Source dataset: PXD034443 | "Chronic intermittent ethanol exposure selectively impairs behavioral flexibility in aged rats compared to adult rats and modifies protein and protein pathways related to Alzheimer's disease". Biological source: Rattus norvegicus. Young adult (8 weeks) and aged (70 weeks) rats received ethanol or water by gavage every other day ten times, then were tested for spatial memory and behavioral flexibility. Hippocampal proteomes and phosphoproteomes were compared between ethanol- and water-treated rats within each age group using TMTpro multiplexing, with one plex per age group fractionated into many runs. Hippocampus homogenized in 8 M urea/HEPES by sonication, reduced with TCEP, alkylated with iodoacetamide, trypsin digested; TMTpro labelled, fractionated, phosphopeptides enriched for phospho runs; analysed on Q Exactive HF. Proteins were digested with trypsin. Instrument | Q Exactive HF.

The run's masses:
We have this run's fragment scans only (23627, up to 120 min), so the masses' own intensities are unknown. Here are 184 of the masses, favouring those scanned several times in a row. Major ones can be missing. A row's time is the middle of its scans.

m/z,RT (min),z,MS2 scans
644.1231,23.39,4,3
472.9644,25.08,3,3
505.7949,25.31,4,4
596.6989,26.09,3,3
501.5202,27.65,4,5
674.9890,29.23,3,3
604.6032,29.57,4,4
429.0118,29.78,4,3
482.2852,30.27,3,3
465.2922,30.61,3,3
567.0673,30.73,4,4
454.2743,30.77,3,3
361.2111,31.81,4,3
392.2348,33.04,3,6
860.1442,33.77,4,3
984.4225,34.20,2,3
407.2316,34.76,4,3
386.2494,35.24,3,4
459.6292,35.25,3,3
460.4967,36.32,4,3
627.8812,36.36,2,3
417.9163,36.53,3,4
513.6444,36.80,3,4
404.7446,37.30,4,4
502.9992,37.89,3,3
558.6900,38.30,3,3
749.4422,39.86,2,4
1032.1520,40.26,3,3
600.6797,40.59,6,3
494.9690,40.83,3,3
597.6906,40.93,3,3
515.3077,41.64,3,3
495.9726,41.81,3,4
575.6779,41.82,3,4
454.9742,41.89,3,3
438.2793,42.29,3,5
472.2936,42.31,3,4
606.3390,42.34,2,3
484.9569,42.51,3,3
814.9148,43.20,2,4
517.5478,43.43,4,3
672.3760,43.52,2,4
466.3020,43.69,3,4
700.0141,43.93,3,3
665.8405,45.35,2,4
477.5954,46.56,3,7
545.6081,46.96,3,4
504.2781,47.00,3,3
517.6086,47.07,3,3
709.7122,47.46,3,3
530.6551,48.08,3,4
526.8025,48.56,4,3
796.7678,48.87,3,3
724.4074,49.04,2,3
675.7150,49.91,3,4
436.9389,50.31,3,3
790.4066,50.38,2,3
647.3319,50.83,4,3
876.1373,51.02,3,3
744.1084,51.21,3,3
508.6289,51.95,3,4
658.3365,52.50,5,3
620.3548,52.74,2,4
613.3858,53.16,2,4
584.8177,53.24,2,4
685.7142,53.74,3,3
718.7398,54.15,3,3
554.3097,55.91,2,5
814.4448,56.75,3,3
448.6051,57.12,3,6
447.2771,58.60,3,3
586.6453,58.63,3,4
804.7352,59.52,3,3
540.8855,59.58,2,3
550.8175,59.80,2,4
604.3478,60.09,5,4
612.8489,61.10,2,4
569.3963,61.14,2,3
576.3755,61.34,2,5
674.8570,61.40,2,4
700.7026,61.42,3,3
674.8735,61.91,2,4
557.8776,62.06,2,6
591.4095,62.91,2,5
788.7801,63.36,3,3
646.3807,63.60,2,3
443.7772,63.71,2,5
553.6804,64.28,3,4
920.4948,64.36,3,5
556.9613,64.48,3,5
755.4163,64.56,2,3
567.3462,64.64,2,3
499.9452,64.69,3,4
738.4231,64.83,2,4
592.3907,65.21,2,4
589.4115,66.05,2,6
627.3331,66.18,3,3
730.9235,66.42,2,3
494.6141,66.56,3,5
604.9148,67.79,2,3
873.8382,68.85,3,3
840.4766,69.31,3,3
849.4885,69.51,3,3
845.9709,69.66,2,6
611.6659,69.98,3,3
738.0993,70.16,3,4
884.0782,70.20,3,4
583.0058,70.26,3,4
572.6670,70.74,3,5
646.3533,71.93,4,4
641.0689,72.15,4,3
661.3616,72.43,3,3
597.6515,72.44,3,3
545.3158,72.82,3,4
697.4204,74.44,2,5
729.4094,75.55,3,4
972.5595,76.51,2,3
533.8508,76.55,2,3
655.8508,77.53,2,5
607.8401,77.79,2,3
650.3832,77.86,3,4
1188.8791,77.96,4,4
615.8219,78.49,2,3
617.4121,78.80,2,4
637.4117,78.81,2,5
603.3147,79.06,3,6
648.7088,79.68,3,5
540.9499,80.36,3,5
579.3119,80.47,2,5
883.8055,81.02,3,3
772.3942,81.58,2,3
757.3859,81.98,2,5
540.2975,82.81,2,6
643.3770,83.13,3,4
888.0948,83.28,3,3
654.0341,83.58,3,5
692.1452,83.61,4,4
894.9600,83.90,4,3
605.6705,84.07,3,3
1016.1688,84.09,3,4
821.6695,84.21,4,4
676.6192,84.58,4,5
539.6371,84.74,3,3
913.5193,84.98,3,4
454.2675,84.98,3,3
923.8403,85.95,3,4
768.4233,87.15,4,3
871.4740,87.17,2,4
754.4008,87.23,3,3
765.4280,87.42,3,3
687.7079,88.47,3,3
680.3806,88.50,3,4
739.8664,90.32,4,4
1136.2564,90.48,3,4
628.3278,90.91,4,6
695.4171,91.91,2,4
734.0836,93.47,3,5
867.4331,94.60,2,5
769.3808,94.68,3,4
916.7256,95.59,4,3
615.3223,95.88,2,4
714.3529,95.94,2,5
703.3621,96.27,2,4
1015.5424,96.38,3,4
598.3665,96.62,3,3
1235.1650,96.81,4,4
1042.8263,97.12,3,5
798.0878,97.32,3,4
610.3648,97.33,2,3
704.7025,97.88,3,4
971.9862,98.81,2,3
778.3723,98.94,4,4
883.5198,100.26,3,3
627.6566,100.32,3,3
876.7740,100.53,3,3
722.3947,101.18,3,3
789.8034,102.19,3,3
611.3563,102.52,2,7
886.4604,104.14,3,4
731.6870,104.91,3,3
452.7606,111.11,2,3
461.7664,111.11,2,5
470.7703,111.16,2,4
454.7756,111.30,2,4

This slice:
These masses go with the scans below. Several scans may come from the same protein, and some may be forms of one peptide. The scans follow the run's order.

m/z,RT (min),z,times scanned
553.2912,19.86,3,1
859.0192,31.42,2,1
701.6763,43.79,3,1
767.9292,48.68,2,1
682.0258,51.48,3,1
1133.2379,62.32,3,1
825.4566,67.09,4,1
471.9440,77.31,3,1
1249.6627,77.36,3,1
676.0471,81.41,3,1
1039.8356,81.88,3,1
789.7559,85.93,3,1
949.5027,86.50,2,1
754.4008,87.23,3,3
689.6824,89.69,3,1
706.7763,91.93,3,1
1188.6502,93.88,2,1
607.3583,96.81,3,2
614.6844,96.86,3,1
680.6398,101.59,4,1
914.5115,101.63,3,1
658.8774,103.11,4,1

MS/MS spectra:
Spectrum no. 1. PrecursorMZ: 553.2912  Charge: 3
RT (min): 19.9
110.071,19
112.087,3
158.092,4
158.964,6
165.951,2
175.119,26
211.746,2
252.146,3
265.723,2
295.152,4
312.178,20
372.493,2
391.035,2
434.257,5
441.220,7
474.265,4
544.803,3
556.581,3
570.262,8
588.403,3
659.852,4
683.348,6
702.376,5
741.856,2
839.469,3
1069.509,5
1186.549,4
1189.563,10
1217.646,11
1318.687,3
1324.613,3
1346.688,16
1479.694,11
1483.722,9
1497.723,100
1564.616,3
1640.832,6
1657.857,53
Peak assignments: imm H at 110.07 | imm R-NH3 at 112.09 | y(1)-NH3 at 158.09 | y(1) at 175.12 | y(2)-NH3 at 295.15 | y(2) at 312.18 | b(1) at 434.26 | y(3) at 441.22 | b(6) 2+ at 544.80 | y(4) at 570.26 | y(5) at 683.35 | b(3)-NH3 at 702.38 | b(7) at 1217.65 | a(8) at 1318.69 | b(8) at 1346.69 | p at 1657.86
Peptide matches:
* [+304.2071]-EREQQIEEHR: 99%

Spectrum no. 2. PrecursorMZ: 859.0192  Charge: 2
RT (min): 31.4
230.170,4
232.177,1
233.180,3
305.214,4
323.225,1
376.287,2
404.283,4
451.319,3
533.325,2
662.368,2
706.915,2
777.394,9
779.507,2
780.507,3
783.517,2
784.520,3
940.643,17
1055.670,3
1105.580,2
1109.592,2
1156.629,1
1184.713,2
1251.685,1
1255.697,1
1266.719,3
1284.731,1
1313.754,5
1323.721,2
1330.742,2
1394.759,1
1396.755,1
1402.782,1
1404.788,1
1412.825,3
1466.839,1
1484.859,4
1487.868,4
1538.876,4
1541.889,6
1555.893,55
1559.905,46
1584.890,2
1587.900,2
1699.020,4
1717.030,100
Peak assignments: intact tag at 305.21 | a(1) at 376.29 | b(1) at 404.28 | y(1) at 451.32 | b(2) at 533.33 | b(3) at 662.37 | b(4) at 777.39 | y(3) at 940.64 | y(4) at 1055.67 | y(5) at 1184.71 | b(6) at 1266.72 | y(6) at 1313.75 | p at 1717.03
Peptide matches:
* [+304.2071]-VEEDGK[+304.2071]K[+304.2071]: 99%

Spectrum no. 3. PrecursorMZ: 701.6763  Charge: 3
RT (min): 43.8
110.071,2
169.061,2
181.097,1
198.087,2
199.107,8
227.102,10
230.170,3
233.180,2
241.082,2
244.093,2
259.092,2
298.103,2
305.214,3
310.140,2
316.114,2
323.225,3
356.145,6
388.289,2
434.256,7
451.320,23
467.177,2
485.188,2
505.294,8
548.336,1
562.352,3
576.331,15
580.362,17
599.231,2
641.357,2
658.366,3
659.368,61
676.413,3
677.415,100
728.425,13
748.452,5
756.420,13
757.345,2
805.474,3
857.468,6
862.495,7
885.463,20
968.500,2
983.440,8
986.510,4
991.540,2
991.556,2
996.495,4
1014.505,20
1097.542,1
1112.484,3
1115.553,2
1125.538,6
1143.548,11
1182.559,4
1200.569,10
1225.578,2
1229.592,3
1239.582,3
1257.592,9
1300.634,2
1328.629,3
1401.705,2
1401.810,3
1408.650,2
Peak assignments: int PE-CO at 199.11 | int PE at 227.10 | int EE-H2O at 241.08 | int EGG at 244.09 | int EE at 259.09 | int EEG-H2O at 298.10 | intact tag at 305.21 | int EEG at 316.11 | int PEE at 356.15 | b(1) at 434.26 | y(1) at 451.32 | int PEEE at 485.19 | b(2) at 505.29 | a(3) at 548.34 | y(2)-H2O at 562.35 | b(3) at 576.33 | y(2) at 580.36 | int PEEEGG at 599.23 | b(4)-H3PO4 at 659.37 | y(3) at 677.42 | y(4) at 748.45 | b(5)-H3PO4 at 756.42 | b(4) at 757.35 | y(5) at 805.47 | y(6) at 862.50 | b(6)-H3PO4 at 885.46 | b(6) at 983.44 | y(7) at 991.54 | b(7)-H3PO4 at 1014.51 | b(7) at 1112.48 | b(8)-H3PO4 at 1143.55 | b(9)-H3PO4 at 1200.57 | b(10)-H3PO4 at 1257.59 | b(11)-H3PO4 at 1328.63
Peptide matches:
* [+304.2071]-EAAT[+79.9663]PEEEGGAPEK[+304.2071]: 99%

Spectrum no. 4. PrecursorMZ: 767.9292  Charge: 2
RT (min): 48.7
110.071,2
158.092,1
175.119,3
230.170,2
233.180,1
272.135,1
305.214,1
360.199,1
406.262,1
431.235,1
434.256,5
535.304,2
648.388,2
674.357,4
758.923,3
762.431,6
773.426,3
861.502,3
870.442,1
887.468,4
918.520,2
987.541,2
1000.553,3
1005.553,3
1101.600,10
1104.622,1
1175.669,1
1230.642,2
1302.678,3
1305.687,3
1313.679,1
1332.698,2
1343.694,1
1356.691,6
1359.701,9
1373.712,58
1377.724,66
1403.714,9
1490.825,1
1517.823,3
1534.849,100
Peak assignments: y(1)-NH3 at 158.09 | y(1) at 175.12 | y(3)-NH3 at 272.14 | intact tag at 305.21 | y(4) at 360.20 | a(1) at 406.26 | y(5) at 431.24 | b(1) at 434.26 | b(2) at 535.30 | b(3) at 648.39 | y(8) at 674.36 | p-H2O 2+ at 758.92 | b(4) at 762.43 | y(9) at 773.43 | b(5) at 861.50 | y(10)-NH3 at 870.44 | y(10) at 887.47 | b(6) at 918.52 | b(7)-H2O at 987.54 | y(11) at 1000.55 | b(7) at 1005.55 | y(12) at 1101.60 | b(8) at 1104.62 | p at 1534.85
Peptide matches:
* [+304.2071]-ETLNVGSVAAGGR: 99%

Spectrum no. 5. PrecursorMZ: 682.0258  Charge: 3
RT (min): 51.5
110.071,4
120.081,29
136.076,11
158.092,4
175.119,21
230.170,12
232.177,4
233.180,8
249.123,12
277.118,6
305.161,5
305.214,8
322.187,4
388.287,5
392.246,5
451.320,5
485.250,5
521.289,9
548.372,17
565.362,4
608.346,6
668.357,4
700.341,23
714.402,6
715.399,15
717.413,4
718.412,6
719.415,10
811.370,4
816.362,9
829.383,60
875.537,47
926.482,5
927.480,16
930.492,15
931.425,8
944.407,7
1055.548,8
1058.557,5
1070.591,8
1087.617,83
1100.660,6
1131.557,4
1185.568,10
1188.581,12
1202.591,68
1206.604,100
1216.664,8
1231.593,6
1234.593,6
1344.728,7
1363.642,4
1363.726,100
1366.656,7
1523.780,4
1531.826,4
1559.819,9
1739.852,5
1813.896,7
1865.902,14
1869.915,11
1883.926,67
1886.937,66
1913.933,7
Peak assignments: imm F at 120.08 | imm Y at 136.08 | y(1)-NH3 at 158.09 | y(1) at 175.12 | y(2)-NH3 at 305.16 | intact tag at 305.21 | y(2) at 322.19 | b(1) at 392.25 | y(3) at 485.25 | b(2) at 521.29 | b(5) 2+ at 608.35 | b(3) at 668.36 | y(5) at 700.34 | y(6)-H2O at 811.37 | y(6) at 829.38 | b(10)-H2O 2+ at 926.48 | y(7) at 944.41 | b(4) at 1100.66 | b(6) at 1344.73 | y(9) at 1523.78 | a(8) at 1531.83 | b(8) at 1559.82
Peptide matches:
* [+304.2071]-SEFK[+304.2071]DESQYFR: 99%

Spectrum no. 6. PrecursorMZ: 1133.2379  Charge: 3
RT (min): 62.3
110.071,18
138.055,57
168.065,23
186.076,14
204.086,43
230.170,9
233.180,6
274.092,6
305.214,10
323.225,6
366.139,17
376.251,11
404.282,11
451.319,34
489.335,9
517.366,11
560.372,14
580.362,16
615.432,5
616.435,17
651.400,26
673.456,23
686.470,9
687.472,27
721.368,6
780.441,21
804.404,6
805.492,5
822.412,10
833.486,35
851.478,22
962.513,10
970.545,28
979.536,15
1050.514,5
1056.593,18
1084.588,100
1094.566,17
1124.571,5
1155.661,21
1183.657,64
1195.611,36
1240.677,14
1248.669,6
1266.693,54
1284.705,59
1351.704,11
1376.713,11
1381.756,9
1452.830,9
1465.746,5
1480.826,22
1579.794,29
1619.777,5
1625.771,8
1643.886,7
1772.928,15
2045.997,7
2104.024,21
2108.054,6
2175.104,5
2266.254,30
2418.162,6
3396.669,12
Peak assignments: imm H at 110.07 | intact tag at 305.21 | b(1) at 376.25 | y(1) at 451.32 | b(2) at 489.34 | b(3) at 560.37 | y(2) at 580.36 | y(3) at 651.40 | b(4) at 673.46 | y(4) at 780.44 | a(5) at 805.49 | b(5) at 833.49 | y(5) at 851.48 | y(6)-NH3 at 962.51 | b(6) at 970.55 | y(6) at 979.54 | a(7) at 1056.59 | b(7) at 1084.59 | y(7) at 1094.57 | a(8) at 1155.66 | b(8) at 1183.66 | y(8) at 1195.61 | b(9)-H2O at 1266.69 | b(9) at 1284.71 | y(10) at 1351.70 | b(10) at 1381.76 | a(11) at 1452.83 | y(11) at 1465.75 | b(11) at 1480.83 | y(12) at 1625.77 | b(12) at 1643.89 | b(13) at 1772.93 | b(16) at 2104.02
Peptide matches:
* [+304.2071]-AIALC[+57.0215]HNVTPVYEC[+57.0215]NGVTDQAEAEK[+304.2071]: 99%

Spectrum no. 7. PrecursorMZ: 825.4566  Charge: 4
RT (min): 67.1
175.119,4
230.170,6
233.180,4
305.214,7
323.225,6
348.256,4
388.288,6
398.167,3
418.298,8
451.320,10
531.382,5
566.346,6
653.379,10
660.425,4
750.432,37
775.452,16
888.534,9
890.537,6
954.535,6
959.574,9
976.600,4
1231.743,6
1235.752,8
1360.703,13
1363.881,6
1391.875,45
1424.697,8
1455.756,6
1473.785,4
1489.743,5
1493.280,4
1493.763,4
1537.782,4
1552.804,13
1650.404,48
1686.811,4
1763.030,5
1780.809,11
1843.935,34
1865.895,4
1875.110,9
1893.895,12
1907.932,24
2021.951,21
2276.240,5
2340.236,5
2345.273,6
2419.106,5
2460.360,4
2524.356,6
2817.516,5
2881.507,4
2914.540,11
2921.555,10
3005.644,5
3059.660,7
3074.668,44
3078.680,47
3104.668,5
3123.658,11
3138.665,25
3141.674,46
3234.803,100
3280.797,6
Peak assignments: y(1) at 175.12 | intact tag at 305.21 | b(1) at 418.30 | b(2) at 531.38 | b(3) at 660.43 | b(4) at 775.45 | b(5) at 888.53 | y(5)-CH4SO at 890.54 | y(5) at 954.54 | b(6) at 959.57 | y(9)-CH4SO at 1360.70 | a(7) at 1363.88 | b(7) at 1391.88 | y(9) at 1424.70 | y(10)-CH4SO at 1473.79 | y(10) at 1537.78 | y(14)-CH4SO at 1843.94 | b(12) at 1875.11 | y(14) at 1907.93 | y(15)-CH4SO at 2276.24 | y(15) at 2340.24 | b(16) at 2345.27 | y(17)-CH4SO at 2460.36 | y(17) at 2524.36 | y(20)-CH4SO at 2817.52 | y(20) at 2881.51
Peptide matches:
* [+304.2071]-LIEDLAK[+304.2071]PGSELPEEDEAM[+15.9949]K[+304.2071]R: 99%

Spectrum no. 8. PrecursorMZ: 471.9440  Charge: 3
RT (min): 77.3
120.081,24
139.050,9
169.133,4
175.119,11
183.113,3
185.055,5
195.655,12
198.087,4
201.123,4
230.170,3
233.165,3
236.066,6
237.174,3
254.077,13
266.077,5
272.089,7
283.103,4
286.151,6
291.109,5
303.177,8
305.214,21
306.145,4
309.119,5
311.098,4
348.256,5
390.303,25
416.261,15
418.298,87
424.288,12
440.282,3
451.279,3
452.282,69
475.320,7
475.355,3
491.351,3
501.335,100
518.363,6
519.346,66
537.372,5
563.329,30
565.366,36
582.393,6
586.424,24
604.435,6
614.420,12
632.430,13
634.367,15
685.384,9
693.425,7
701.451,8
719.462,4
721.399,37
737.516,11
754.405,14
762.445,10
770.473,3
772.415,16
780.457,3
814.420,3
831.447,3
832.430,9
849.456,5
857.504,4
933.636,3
Peak assignments: imm F at 120.08 | y(1) at 175.12 | y(2)-NH3 at 286.15 | y(2) at 303.18 | intact tag at 305.21 | int SAF at 306.15 | y(3) at 416.26 | a(1) at 424.29 | b(1) at 452.28 | a(2) at 537.37 | y(4) at 563.33 | b(2) at 565.37 | y(5) at 634.37 | b(3) at 693.43 | y(6) at 721.40 | b(4)-H2O at 762.45 | b(4) at 780.46 | y(7)-H2O at 831.45 | y(7)-NH3 at 832.43 | y(7) at 849.46
Peptide matches:
* [+304.2071]-FLQSAFLQR: 99%

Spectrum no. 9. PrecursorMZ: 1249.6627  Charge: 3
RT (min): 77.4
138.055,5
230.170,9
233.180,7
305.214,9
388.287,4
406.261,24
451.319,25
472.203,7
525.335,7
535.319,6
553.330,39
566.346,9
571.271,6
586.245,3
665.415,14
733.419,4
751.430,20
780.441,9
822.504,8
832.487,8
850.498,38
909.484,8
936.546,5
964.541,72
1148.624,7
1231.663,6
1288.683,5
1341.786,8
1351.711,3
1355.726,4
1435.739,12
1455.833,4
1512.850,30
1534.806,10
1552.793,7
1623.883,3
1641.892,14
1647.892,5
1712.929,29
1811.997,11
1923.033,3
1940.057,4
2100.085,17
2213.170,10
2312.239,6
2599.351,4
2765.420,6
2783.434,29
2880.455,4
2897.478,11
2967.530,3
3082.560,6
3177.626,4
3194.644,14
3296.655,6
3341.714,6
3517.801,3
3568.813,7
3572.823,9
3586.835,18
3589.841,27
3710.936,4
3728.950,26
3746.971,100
Peak assignments: intact tag at 305.21 | b(1) at 406.26 | y(1) at 451.32 | int PSTGE at 472.20 | a(2) at 525.34 | b(2)-H2O at 535.32 | b(2) at 553.33 | y(2) at 566.35 | int PSTGEV at 571.27 | y(3) at 665.42 | b(4)-H2O at 733.42 | b(4) at 751.43 | y(4) at 780.44 | a(5) at 822.50 | b(5)-H2O at 832.49 | b(5) at 850.50 | y(5) at 909.48 | a(6) at 936.55 | b(6) at 964.54 | b(8) at 1148.62 | b(9)-H2O at 1231.66 | b(10)-H2O at 1288.68 | y(6) at 1341.79 | b(11) at 1435.74 | y(7) at 1455.83 | y(8) at 1512.85 | b(12) at 1534.81 | y(9)-H2O at 1623.88 | y(9) at 1641.89 | b(13) at 1647.89 | y(10) at 1712.93 | y(11) at 1812.00 | y(12)-NH3 at 1923.03 | y(12) at 1940.06 | y(13) at 2100.09 | y(14) at 2213.17 | y(15) at 2312.24 | y(18) at 2599.35 | y(20)-H2O at 2765.42 | y(20) at 2783.43 | y(21)-NH3 at 2880.46 | y(21) at 2897.48 | b(22) at 2967.53 | b(23) at 3082.56 | y(24)-NH3 at 3177.63 | y(24) at 3194.64 | b(25) at 3296.66 | y(25) at 3341.71 | p at 3746.97
Peptide matches:
* [+304.2071]-TFPTVNPSTGEVIC[+57.0215]QVAEGNK[+304.2071]EDVDK[+304.2071]: 99%

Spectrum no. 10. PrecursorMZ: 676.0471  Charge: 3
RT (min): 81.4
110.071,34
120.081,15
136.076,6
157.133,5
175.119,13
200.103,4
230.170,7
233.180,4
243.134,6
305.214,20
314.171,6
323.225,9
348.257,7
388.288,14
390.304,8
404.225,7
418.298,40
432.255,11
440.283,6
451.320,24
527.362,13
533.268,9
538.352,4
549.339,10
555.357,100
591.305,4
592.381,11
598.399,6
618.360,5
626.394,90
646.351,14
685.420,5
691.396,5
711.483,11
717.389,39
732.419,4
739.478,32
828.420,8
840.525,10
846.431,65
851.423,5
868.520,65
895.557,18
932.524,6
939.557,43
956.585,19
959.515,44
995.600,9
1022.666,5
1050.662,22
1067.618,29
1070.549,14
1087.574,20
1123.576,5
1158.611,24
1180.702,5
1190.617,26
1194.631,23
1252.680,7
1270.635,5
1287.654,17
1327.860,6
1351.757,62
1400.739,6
Peak assignments: imm H at 110.07 | y(1) at 175.12 | int AQ at 200.10 | int LE at 243.13 | intact tag at 305.21 | int ALE at 314.17 | a(1) at 390.30 | y(3) at 404.23 | b(1) at 418.30 | a(2) at 527.36 | y(4) at 533.27 | b(2) at 555.36 | a(3) at 598.40 | b(3) at 626.39 | y(5) at 646.35 | a(4) at 711.48 | y(6) at 717.39 | b(4) at 739.48 | y(7)-H2O at 828.42 | a(5) at 840.53 | y(7) at 846.43 | b(5) at 868.52 | b(6) at 939.56 | y(8) at 959.52 | b(7) at 1067.62 | y(9)-NH3 at 1070.55 | y(9) at 1087.57 | y(10) at 1158.61 | b(8) at 1180.70 | y(11)-NH3 at 1270.64 | y(11) at 1287.65 | y(12) at 1400.74
Peptide matches:
* [+304.2071]-IHALEAQIEALEQTR: 99%

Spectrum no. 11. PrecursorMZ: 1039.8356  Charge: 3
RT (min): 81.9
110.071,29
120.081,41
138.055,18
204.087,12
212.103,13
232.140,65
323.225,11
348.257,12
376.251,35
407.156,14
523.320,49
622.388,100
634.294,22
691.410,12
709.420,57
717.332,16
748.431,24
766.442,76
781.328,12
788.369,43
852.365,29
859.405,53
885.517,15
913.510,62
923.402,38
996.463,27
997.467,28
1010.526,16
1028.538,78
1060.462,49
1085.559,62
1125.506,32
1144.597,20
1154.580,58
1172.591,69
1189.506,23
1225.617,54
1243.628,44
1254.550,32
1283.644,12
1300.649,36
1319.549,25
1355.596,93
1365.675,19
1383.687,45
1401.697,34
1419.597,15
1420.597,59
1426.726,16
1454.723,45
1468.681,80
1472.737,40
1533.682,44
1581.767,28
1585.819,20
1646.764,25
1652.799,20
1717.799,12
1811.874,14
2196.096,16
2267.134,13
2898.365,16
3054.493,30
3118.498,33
Peak assignments: imm H at 110.07 | imm F at 120.08 | y(2) at 232.14 | a(1) at 348.26 | b(1) at 376.25 | int SGFD at 407.16 | b(2) at 523.32 | b(3) at 622.39 | y(5) at 634.29 | b(4)-H2O at 691.41 | b(4) at 709.42 | y(6)-CH4SO at 717.33 | b(5)-H2O at 748.43 | b(5) at 766.44 | y(6) at 781.33 | y(7)-CH4SO at 788.37 | y(7) at 852.37 | y(8)-CH4SO at 859.41 | a(6) at 885.52 | b(6) at 913.51 | y(8) at 923.40 | y(9)-CH4SO at 996.46 | y(9)-CH4SO 13C at 997.47 | b(7)-H2O at 1010.53 | b(7) at 1028.54 | y(9) at 1060.46 | b(8) at 1085.56 | y(10)-CH4SO at 1125.51 | a(9) at 1144.60 | b(9)-H2O at 1154.58 | b(9) at 1172.59 | y(10) at 1189.51 | b(10)-H2O at 1225.62 | b(10) at 1243.63 | y(11)-CH4SO at 1254.55 | b(11) at 1300.65 | y(12)-CH4SO at 1355.60 | b(12)-H2O at 1383.69 | b(12) at 1401.70 | y(12) at 1419.60 | b(13)-H2O at 1454.72 | y(13)-CH4SO at 1468.68 | b(13) at 1472.74 | y(14)-CH4SO at 1581.77 | b(14) at 1585.82 | y(15)-CH4SO at 1652.80
Peptide matches:
* [+304.2071]-AFVSGFDGSAGTAIITEEHAAM[+15.9949]WTDGR: 99%

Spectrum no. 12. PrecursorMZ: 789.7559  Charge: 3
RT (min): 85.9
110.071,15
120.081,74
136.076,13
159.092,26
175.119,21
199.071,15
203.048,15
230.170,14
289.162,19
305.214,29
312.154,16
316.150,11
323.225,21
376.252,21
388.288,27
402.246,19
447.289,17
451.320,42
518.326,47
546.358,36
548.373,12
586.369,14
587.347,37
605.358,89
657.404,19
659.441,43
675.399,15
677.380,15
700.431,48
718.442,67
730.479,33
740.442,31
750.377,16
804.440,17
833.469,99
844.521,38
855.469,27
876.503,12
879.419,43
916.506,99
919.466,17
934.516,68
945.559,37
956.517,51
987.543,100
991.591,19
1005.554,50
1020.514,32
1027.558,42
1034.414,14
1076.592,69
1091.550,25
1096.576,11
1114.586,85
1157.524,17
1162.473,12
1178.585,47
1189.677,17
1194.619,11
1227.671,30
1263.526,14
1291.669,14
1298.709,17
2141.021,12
Peak assignments: y(1) at 175.12 | y(2) at 289.16 | intact tag at 305.21 | int SLD at 316.15 | b(1) at 376.25 | y(3) at 402.25 | b(2) at 447.29 | b(3) at 518.33 | y(5) at 586.37 | b(4)-H2O at 587.35 | b(4) at 605.36 | y(6) at 657.40 | b(5)-H2O at 700.43 | b(5) at 718.44 | y(7)-CH4SO at 740.44 | y(7) at 804.44 | b(6) at 833.47 | y(8)-CH4SO at 855.47 | b(7)-H2O at 916.51 | y(8) at 919.47 | b(7) at 934.52 | y(9)-CH4SO at 956.52 | b(8)-H2O at 987.54 | b(8) at 1005.55 | y(9) at 1020.51 | y(10)-CH4SO at 1027.56 | b(9) at 1076.59 | y(10) at 1091.55 | y(11)-CH4SO at 1114.59 | y(11) at 1178.59 | b(10) at 1189.68 | y(12)-CH4SO at 1227.67 | y(12) at 1291.67 | y(13)-CH4SO at 1298.71
Peptide matches:
* [+304.2071]-AAASLDTAALSATDM[+15.9949]ALALNR: 99%

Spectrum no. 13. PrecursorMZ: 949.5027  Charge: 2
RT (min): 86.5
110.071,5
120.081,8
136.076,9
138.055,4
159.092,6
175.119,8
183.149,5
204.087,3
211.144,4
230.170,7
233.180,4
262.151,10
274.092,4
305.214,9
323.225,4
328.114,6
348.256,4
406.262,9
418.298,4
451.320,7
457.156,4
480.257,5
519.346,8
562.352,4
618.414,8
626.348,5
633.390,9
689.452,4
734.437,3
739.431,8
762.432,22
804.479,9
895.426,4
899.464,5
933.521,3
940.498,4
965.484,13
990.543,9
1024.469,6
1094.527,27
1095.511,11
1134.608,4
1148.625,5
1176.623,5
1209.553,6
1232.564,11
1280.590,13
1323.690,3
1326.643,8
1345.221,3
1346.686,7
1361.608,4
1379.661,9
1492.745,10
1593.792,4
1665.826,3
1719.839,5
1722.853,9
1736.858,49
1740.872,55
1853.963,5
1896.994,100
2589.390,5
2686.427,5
Peak assignments: imm F at 120.08 | imm W at 159.09 | y(1) at 175.12 | y(2) at 262.15 | intact tag at 305.21 | b(1) at 406.26 | b(2) at 519.35 | b(3) at 618.41 | b(4) at 689.45 | b(5) at 804.48 | b(6) at 933.52 | p-H2O 2+ at 940.50 | y(8) at 965.48 | b(7) at 990.54 | y(9) at 1094.53 | a(8) at 1148.63 | b(8) at 1176.62 | y(10) at 1209.55 | y(11) at 1280.59 | b(9) at 1323.69 | y(12) at 1379.66 | y(13) at 1492.75
Peptide matches:
* [+304.2071]-TLVADEGWFIAESR: 99%

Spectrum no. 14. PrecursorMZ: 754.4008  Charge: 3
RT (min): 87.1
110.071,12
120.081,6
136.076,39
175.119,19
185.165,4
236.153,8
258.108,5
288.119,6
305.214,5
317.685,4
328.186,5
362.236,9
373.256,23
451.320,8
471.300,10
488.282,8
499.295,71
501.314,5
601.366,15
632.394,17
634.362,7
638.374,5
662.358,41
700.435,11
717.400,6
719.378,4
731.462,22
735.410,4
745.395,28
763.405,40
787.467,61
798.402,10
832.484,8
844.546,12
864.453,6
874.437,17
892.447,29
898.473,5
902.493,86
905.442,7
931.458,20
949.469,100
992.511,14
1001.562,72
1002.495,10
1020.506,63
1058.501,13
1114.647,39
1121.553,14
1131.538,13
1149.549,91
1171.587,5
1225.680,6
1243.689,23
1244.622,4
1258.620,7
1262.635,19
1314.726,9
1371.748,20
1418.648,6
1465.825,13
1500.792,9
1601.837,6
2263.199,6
Peak assignments: imm H at 110.07 | y(1) at 175.12 | intact tag at 305.21 | y(5) at 501.31 | b(3) at 632.39 | y(6) at 638.37 | b(4) at 731.46 | y(7) at 798.40 | b(5) at 844.55
Peptide matches:
* [+304.2071]-VLDVLC[+57.0215]SLC[+57.0215]VC[+57.0215]HGVAVR: 90%

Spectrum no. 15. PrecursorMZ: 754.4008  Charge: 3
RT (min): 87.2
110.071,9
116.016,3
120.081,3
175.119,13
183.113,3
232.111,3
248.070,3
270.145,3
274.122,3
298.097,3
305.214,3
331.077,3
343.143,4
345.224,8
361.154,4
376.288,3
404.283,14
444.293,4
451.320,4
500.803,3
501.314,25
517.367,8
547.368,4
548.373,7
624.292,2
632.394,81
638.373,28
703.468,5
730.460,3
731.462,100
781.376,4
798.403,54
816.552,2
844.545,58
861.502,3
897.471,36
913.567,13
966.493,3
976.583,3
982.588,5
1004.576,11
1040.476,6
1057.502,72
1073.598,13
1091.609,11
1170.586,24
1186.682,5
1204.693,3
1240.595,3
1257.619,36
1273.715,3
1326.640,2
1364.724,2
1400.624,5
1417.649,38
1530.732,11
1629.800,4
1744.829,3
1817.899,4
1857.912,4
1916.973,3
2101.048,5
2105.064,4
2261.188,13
Same precursor as scan 14 and at about the same time. Recurring here: scan 14's b(3), b(4), b(5), y(1), y(5), y(6) and y(7).
Peak assignments: imm H at 110.07 | y(1) at 175.12 | int C[+57.0215]S at 248.07 | int LC[+57.0215] at 274.12 | int C[+57.0215]H at 298.10 | intact tag at 305.21 | int LC[+57.0215]S-H2O at 343.14 | y(3) at 345.22 | int LC[+57.0215]S at 361.15 | a(1) at 376.29 | b(1) at 404.28 | y(4) at 444.29 | y(5) at 501.31 | b(2) at 517.37 | b(3) at 632.39 | y(6) at 638.37 | a(4) at 703.47 | b(4) at 731.46 | y(7)-NH3 at 781.38 | y(7) at 798.40 | a(5) at 816.55 | b(5) at 844.55 | y(8) at 897.47 | a(6) at 976.58 | b(6) at 1004.58 | y(9)-NH3 at 1040.48 | y(9) at 1057.50 | b(7)-H2O at 1073.60 | b(7) at 1091.61 | y(10) at 1170.59 | b(8)-H2O at 1186.68 | b(8) at 1204.69 | y(11)-NH3 at 1240.60 | y(11) at 1257.62 | b(9) at 1364.72 | y(12)-NH3 at 1400.62 | y(12) at 1417.65 | y(13) at 1530.73 | y(14) at 1629.80 | y(15) at 1744.83 | b(13) at 1817.90 | y(16) at 1857.91 | b(14) at 1916.97 | p at 2261.19
Peptide matches:
* [+304.2071]-VLDVLC[+57.0215]SLC[+57.0215]VC[+57.0215]HGVAVR: 99%

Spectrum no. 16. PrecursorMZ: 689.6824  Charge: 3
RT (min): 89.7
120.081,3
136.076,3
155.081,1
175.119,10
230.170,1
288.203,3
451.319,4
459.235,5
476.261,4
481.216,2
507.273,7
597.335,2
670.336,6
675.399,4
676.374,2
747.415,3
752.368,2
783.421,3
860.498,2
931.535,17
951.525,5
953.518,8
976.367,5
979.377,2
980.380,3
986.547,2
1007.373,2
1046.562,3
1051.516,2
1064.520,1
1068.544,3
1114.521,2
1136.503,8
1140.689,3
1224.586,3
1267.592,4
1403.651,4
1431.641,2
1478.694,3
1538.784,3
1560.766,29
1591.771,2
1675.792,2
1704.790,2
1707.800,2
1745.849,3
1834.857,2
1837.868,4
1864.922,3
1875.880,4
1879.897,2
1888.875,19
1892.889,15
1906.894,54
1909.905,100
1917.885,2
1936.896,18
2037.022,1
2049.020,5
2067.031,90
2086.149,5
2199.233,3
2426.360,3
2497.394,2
Peak assignments: imm F at 120.08 | imm Y at 136.08 | y(1) at 175.12 | y(4)-NH3 at 459.24 | y(4) at 476.26 | b(2) at 507.27 | b(3) at 670.34 | y(6) at 676.37 | y(7) at 747.42 | b(4) at 783.42 | y(8) at 860.50 | y(9) at 931.54 | y(10)-NH3 at 1051.52 | y(10) at 1068.54 | b(7) at 1136.50 | y(12)-NH3 at 1267.59 | b(11) at 1478.69 | y(14) at 1560.77 | b(12) at 1591.77 | y(15) at 1675.79 | b(14) at 1745.85 | p at 2067.03
Peptide matches:
* [+304.2071]-SDYISEDALASLPGFR + a sodium ion in place of a proton (+21.982 Da) (site open): 90%

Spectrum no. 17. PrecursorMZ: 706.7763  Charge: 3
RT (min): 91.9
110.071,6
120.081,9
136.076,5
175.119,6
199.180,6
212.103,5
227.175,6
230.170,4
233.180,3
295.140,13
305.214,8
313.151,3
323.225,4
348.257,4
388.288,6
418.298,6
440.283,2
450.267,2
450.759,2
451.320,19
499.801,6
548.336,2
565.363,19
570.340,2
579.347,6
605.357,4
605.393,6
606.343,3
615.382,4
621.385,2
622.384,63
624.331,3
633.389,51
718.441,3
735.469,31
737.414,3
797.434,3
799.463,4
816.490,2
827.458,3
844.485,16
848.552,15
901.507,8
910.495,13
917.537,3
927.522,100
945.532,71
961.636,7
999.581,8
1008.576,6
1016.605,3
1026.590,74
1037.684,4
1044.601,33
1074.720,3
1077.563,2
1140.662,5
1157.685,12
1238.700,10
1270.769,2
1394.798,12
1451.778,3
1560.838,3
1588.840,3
Peak assignments: int II-CO at 199.18 | int NP at 212.10 | int II at 227.18 | int TNP-H2O at 295.14 | intact tag at 305.21 | int TNP at 313.15 | b(1) at 418.30 | y(1) at 451.32 | y(2)-NH3 at 548.34 | y(2) at 565.36 | y(3)-NH3 at 605.36 | a(3) at 605.39 | b(3)-H2O at 615.38 | y(3) at 622.38 | b(3) at 633.39 | y(4)-NH3 at 718.44 | y(4) at 735.47 | a(5) at 816.49 | b(5)-NH3 at 827.46 | b(5) at 844.49 | y(5) at 848.55 | a(6) at 917.54 | b(6)-H2O at 927.52 | b(6) at 945.53 | y(6) at 961.64 | a(7) at 1016.61 | b(7)-H2O at 1026.59 | b(7) at 1044.60 | y(7) at 1074.72 | b(8)-NH3 at 1140.66 | b(8) at 1157.69 | b(9) at 1270.77
Peptide matches:
* [+304.2071]-LTNPNTVIILIGNK[+304.2071]: 99%

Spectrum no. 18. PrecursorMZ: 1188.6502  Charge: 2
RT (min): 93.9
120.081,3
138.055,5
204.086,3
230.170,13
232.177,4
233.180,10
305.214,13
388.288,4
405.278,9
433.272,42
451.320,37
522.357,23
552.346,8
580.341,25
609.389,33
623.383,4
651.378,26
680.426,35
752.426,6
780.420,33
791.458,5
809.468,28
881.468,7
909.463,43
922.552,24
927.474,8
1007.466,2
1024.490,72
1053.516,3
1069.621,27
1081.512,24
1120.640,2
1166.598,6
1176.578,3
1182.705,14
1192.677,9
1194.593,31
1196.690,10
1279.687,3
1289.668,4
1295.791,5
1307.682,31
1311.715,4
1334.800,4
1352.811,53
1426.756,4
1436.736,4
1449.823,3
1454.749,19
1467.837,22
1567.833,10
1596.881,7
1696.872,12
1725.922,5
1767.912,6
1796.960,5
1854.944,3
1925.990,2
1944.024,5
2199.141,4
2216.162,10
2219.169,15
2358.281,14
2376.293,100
Peak assignments: imm F at 120.08 | intact tag at 305.21 | a(1) at 405.28 | b(1) at 433.27 | y(1) at 451.32 | y(2) at 522.36 | a(2) at 552.35 | b(2) at 580.34 | y(3) at 609.39 | a(3) at 623.38 | b(3) at 651.38 | y(4) at 680.43 | a(4) at 752.43 | b(4) at 780.42 | y(5)-H2O at 791.46 | y(5) at 809.47 | a(5) at 881.47 | b(5) at 909.46 | y(6) at 922.55 | b(6)-NH3 at 1007.47 | b(6) at 1024.49 | a(7) at 1053.52 | y(7) at 1069.62 | b(7) at 1081.51 | a(8) at 1166.60 | b(8)-H2O at 1176.58 | y(8) at 1182.71 | b(8) at 1194.59 | a(9) at 1279.69 | b(9)-H2O at 1289.67 | y(9) at 1295.79 | b(9) at 1307.68 | y(10)-H2O at 1334.80 | y(10) at 1352.81 | a(10) at 1426.76 | b(10)-H2O at 1436.74 | y(11)-H2O at 1449.82 | b(10) at 1454.75 | y(11) at 1467.84 | b(11) at 1567.83 | y(12) at 1596.88 | b(12) at 1696.87 | y(13) at 1725.92 | b(13) at 1767.91 | y(14) at 1796.96 | b(14) at 1854.94 | b(15) at 1925.99 | y(15) at 1944.02 | p at 2376.29
Peptide matches:
* [+304.2071]-QFAEEN[+0.9840]GLLFLEASAK[+304.2071]: 99%

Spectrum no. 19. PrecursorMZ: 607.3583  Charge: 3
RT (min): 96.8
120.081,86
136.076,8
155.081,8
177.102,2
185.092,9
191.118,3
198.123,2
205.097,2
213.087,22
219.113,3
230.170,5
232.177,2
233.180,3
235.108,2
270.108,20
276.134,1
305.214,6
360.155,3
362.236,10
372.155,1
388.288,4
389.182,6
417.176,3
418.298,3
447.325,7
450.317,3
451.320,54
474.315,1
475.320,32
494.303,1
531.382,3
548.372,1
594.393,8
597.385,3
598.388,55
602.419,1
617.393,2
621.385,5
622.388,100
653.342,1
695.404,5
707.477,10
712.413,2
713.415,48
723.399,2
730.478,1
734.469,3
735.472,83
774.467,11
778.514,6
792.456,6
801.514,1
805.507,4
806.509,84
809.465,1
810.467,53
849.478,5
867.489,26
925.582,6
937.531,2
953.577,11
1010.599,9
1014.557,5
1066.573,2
Peak assignments: imm F at 120.08 | int GP at 155.08 | int FG-CO at 177.10 | int PD-CO at 185.09 | int AF-CO at 191.12 | int FG at 205.10 | int PD at 213.09 | int AF at 219.11 | int GPD at 270.11 | int AFG at 276.13 | intact tag at 305.21 | int PDF at 360.16 | b(1) at 362.24 | int FGPD at 417.18 | a(2) at 447.33 | y(1) at 451.32 | b(2) at 475.32 | a(3) at 594.39 | y(2) at 598.39 | b(3) at 622.39 | y(3)-H2O at 695.40 | a(4) at 707.48 | y(3) at 713.42 | b(4) at 735.47 | a(5) at 778.51 | y(4)-H2O at 792.46 | b(5) at 806.51 | y(4) at 810.47 | y(5)-H2O at 849.48 | y(5) at 867.49 | a(6) at 925.58 | b(6) at 953.58 | b(7) at 1010.60 | y(6) at 1014.56
Peptide matches:
* [+304.2071]-GIFLAFGPDFK[+304.2071]: 99%

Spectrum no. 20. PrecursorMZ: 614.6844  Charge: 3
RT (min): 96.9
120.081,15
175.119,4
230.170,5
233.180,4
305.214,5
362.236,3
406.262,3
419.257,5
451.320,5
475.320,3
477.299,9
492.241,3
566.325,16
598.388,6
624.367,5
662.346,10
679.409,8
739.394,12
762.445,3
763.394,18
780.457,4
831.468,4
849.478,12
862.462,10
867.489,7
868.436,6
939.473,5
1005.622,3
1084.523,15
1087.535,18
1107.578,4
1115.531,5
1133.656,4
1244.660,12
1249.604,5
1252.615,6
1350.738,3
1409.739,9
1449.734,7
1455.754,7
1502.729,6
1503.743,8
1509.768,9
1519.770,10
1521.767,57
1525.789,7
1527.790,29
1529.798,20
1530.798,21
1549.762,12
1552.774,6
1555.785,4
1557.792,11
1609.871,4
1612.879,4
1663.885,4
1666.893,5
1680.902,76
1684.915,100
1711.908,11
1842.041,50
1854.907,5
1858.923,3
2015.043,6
Peak assignments: imm F at 120.08 | y(1) at 175.12 | intact tag at 305.21 | b(1) at 419.26 | y(4) at 492.24 | b(2) at 566.33 | y(6) at 662.35 | b(3) at 679.41 | b(4)-H2O at 762.45 | y(7) at 763.39 | b(4) at 780.46 | b(5)-H2O at 849.48 | y(8) at 862.46 | b(5) at 867.49
Peptide matches:
* [+304.2071]-NFLTSLVTGLSTER: 90%

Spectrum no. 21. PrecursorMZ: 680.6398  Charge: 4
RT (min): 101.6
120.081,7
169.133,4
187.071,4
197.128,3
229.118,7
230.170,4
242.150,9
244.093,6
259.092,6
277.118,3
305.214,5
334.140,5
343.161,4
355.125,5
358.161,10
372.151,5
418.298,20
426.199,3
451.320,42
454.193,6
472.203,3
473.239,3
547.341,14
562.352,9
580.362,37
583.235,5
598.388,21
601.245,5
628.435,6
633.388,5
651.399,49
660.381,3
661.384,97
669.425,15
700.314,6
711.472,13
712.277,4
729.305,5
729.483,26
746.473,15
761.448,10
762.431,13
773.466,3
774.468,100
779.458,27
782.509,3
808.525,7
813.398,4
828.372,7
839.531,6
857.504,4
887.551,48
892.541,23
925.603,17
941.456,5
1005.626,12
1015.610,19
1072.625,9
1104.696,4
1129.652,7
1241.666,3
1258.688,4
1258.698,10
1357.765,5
Peak assignments: int GE at 187.07 | int EV at 229.12 | int LQ at 242.15 | int EN at 244.09 | int EE at 259.09 | intact tag at 305.21 | int GGEV at 343.16 | int EVE at 358.16 | int QGGE at 372.15 | b(1) at 418.30 | y(1) at 451.32 | b(2) at 547.34 | y(2)-H2O at 562.35 | y(2) at 580.36 | a(3) at 633.39 | y(3) at 651.40 | b(3) at 661.38 | a(4) at 746.47 | y(4)-H2O at 761.45 | y(4)-NH3 at 762.43 | b(4) at 774.47 | y(4) at 779.46 | b(5) at 887.55 | y(5) at 892.54 | y(6) at 1005.63 | b(6) at 1015.61 | b(7) at 1072.63 | y(7) at 1104.70 | b(8) at 1129.65 | b(9)-NH3 at 1241.67 | b(9) at 1258.70 | b(10) at 1357.77
Peptide matches:
* [+304.2071]-LENLLQGGEVEEVILQAEK[+304.2071]: 99%

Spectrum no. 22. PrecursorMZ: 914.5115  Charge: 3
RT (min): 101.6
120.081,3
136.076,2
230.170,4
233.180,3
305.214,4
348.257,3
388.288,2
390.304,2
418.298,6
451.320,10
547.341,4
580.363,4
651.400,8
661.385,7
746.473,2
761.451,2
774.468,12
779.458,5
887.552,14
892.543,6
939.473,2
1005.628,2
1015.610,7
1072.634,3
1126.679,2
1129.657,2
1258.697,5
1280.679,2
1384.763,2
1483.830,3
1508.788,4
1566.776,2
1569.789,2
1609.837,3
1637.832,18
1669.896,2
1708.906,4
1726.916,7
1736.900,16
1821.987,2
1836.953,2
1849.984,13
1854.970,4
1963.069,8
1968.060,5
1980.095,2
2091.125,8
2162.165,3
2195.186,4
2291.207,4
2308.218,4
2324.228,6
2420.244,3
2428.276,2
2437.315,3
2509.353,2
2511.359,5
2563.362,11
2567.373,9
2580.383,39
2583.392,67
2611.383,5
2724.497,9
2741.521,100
Compared with scan 21, this peptide measures about 21.98 Da heavier. The peaks in common include scan 21's b(8), b(9), y(1), y(2), y(3), y(4), y(5) and y(6).
Peak assignments: intact tag at 305.21 | a(1) at 390.30 | b(1) at 418.30 | y(1) at 451.32 | b(2) at 547.34 | y(2) at 580.36 | y(3) at 651.40 | b(3) at 661.39 | a(4) at 746.47 | y(4)-H2O at 761.45 | b(4) at 774.47 | y(4) at 779.46 | b(5) at 887.55 | y(5) at 892.54 | y(6) at 1005.63 | b(6) at 1015.61 | b(7) at 1072.63 | b(8) at 1129.66 | b(9) at 1258.70 | y(9) at 1384.76 | y(10) at 1483.83 | b(11) at 1508.79 | a(12) at 1609.84 | b(12) at 1637.83 | y(12) at 1669.90 | y(13)-H2O at 1708.91 | y(13) at 1726.92 | b(13) at 1736.90 | a(14) at 1821.99 | y(14)-H2O at 1836.95 | b(14) at 1849.98 | y(14) at 1854.97 | b(15) at 1963.07 | y(15) at 1968.06 | b(16) at 2091.13 | b(17) at 2162.17 | y(17) at 2195.19 | b(18) at 2291.21 | y(18) at 2324.23 | p at 2741.52
Peptide matches:
* [+304.2071]-LENLLQGGEVEEVILQAEK[+304.2071], carrying a sodium ion in place of a proton (+21.982 Da) at an undetermined site: 90%

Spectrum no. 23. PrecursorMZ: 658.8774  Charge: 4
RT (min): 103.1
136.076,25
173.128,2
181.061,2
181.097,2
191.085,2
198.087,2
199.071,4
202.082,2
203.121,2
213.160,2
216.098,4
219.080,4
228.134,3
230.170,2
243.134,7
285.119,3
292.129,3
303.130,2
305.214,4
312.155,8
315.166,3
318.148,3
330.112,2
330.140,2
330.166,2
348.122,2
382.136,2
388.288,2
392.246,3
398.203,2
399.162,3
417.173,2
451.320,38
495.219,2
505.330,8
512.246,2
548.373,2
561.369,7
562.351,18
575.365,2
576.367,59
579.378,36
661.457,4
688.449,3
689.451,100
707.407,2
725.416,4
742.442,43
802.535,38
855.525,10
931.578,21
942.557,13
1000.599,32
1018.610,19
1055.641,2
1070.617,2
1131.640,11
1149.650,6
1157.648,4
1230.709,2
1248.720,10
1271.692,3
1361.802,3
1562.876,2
Peak assignments: imm Y at 136.08 | int SM-CO at 191.09 | int SQ-H2O at 198.09 | int NS at 202.08 | int VL at 213.16 | int SQ at 216.10 | int SM at 219.08 | int LN at 228.13 | int LE at 243.13 | int SQS-H2O at 285.12 | int YQ at 292.13 | int SQS at 303.13 | intact tag at 305.21 | int LES-H2O at 312.16 | int LNS at 315.17 | int SMV at 318.15 | int ESM-H2O at 330.11 | int NSQ at 330.14 | int LES at 330.17 | int ESM at 348.12 | b(1) at 392.25 | int NSQS at 417.17 | y(1) at 451.32 | b(2) at 505.33 | a(3) at 548.37 | y(2)-H2O at 561.37 | y(2)-NH3 at 562.35 | b(3) at 576.37 | y(2) at 579.38 | a(4) at 661.46 | b(4) at 689.45 | y(3)-NH3 at 725.42 | y(3) at 742.44 | b(5) at 802.54 | y(4) at 855.53 | b(6) at 931.58 | y(5) at 942.56 | b(7)-H2O at 1000.60 | b(7) at 1018.61 | y(6) at 1070.62 | b(8)-H2O at 1131.64 | b(8) at 1149.65 | y(7) at 1157.65 | b(9)-H2O at 1230.71 | b(9) at 1248.72 | y(8) at 1271.69 | b(10) at 1361.80 | b(12) at 1562.88
Peptide matches:
* [+304.2071]-SLAILESMVLNSQSLYQK[+304.2071]: 99%

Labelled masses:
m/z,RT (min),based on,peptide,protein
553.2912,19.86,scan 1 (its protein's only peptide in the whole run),[+304.2071]-EREQQIEEHR,Dbn1 (rests on one peptide)
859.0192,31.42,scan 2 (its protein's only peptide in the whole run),[+304.2071]-VEEDGK[+304.2071]K[+304.2071],Eif3g (rests on one peptide)
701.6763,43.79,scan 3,[+304.2071]-EAAT[+79.9663]PEEEGGAPEK[+304.2071],Ryr2
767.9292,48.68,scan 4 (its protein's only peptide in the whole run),[+304.2071]-ETLNVGSVAAGGR,Hars2 (rests on one peptide)
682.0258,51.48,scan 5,[+304.2071]-SEFK[+304.2071]DESQYFR,Prex1
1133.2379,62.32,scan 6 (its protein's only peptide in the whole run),[+304.2071]-AIALC[+57.0215]HNVTPVYEC[+57.0215]NGVTDQAEAEK[+304.2071],Atp9a (rests on one peptide)
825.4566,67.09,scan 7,[+304.2071]-LIEDLAK[+304.2071]PGSELPEEDEAM[+15.9949]K[+304.2071]R,Ryr2
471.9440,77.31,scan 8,[+304.2071]-FLQSAFLQR,Prex1
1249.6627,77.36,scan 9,[+304.2071]-TFPTVNPSTGEVIC[+57.0215]QVAEGNK[+304.2071]EDVDK[+304.2071],Aldh2
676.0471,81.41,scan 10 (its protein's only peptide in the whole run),[+304.2071]-IHALEAQIEALEQTR,Golga1 (rests on one peptide)
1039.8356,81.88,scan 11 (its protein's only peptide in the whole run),[+304.2071]-AFVSGFDGSAGTAIITEEHAAM[+15.9949]WTDGR,Xpnpep1 (rests on one peptide)
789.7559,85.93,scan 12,[+304.2071]-AAASLDTAALSATDM[+15.9949]ALALNR,Ryr2
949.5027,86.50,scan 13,[+304.2071]-TLVADEGWFIAESR,Enpp6
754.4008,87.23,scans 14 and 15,[+304.2071]-VLDVLC[+57.0215]SLC[+57.0215]VC[+57.0215]HGVAVR,Ryr2
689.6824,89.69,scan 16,[+304.2071]-SDYISEDALASLPGFR with a sodium ion in place of a proton (+21.982 Da) (unlocalised),Enpp6
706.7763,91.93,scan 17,[+304.2071]-LTNPNTVIILIGNK[+304.2071],Rab14
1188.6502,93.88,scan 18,[+304.2071]-QFAEEN[+0.9840]GLLFLEASAK[+304.2071],Rab14
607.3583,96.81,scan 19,[+304.2071]-GIFLAFGPDFK[+304.2071],Enpp6
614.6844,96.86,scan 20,[+304.2071]-NFLTSLVTGLSTER,-
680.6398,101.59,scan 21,[+304.2071]-LENLLQGGEVEEVILQAEK[+304.2071],Ndufa5
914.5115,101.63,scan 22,[+304.2071]-LENLLQGGEVEEVILQAEK[+304.2071] + a sodium ion in place of a proton (+21.982 Da) (site open),Ndufa5
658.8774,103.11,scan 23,[+304.2071]-SLAILESMVLNSQSLYQK[+304.2071],Elmo2

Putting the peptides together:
- Scans 3, 7, 12, 14 and 15: 4 peptides of Ryanodine receptor 2 (Ryr2, B0LPN4). These scans cover residues 603-619, 1847-1860, 2490-2510 and 3620-3640 of its 4955 residues.
- Scans 5 and 8: 2 peptides of Phosphatidylinositol 3,4,5-trisphosphate-dependent Rac exchanger 1 protein (Prex1, A0A8I6GLR6). These scans cover residues 65-73 and 579-589 of its 1646 residues.
- Scans 13, 16 and 19: 3 peptides of Glycerophosphocholine cholinephosphodiesterase ENPP6 (Enpp6, B0BND0). These scans cover residues 36-51, 320-333 and 365-375 of its 440 residues.
- Scans 17 and 18: 2 peptides of Ras-related protein Rab-14 (Rab14, P61107). These scans cover residues 112-125 and 141-156 of its 215 residues.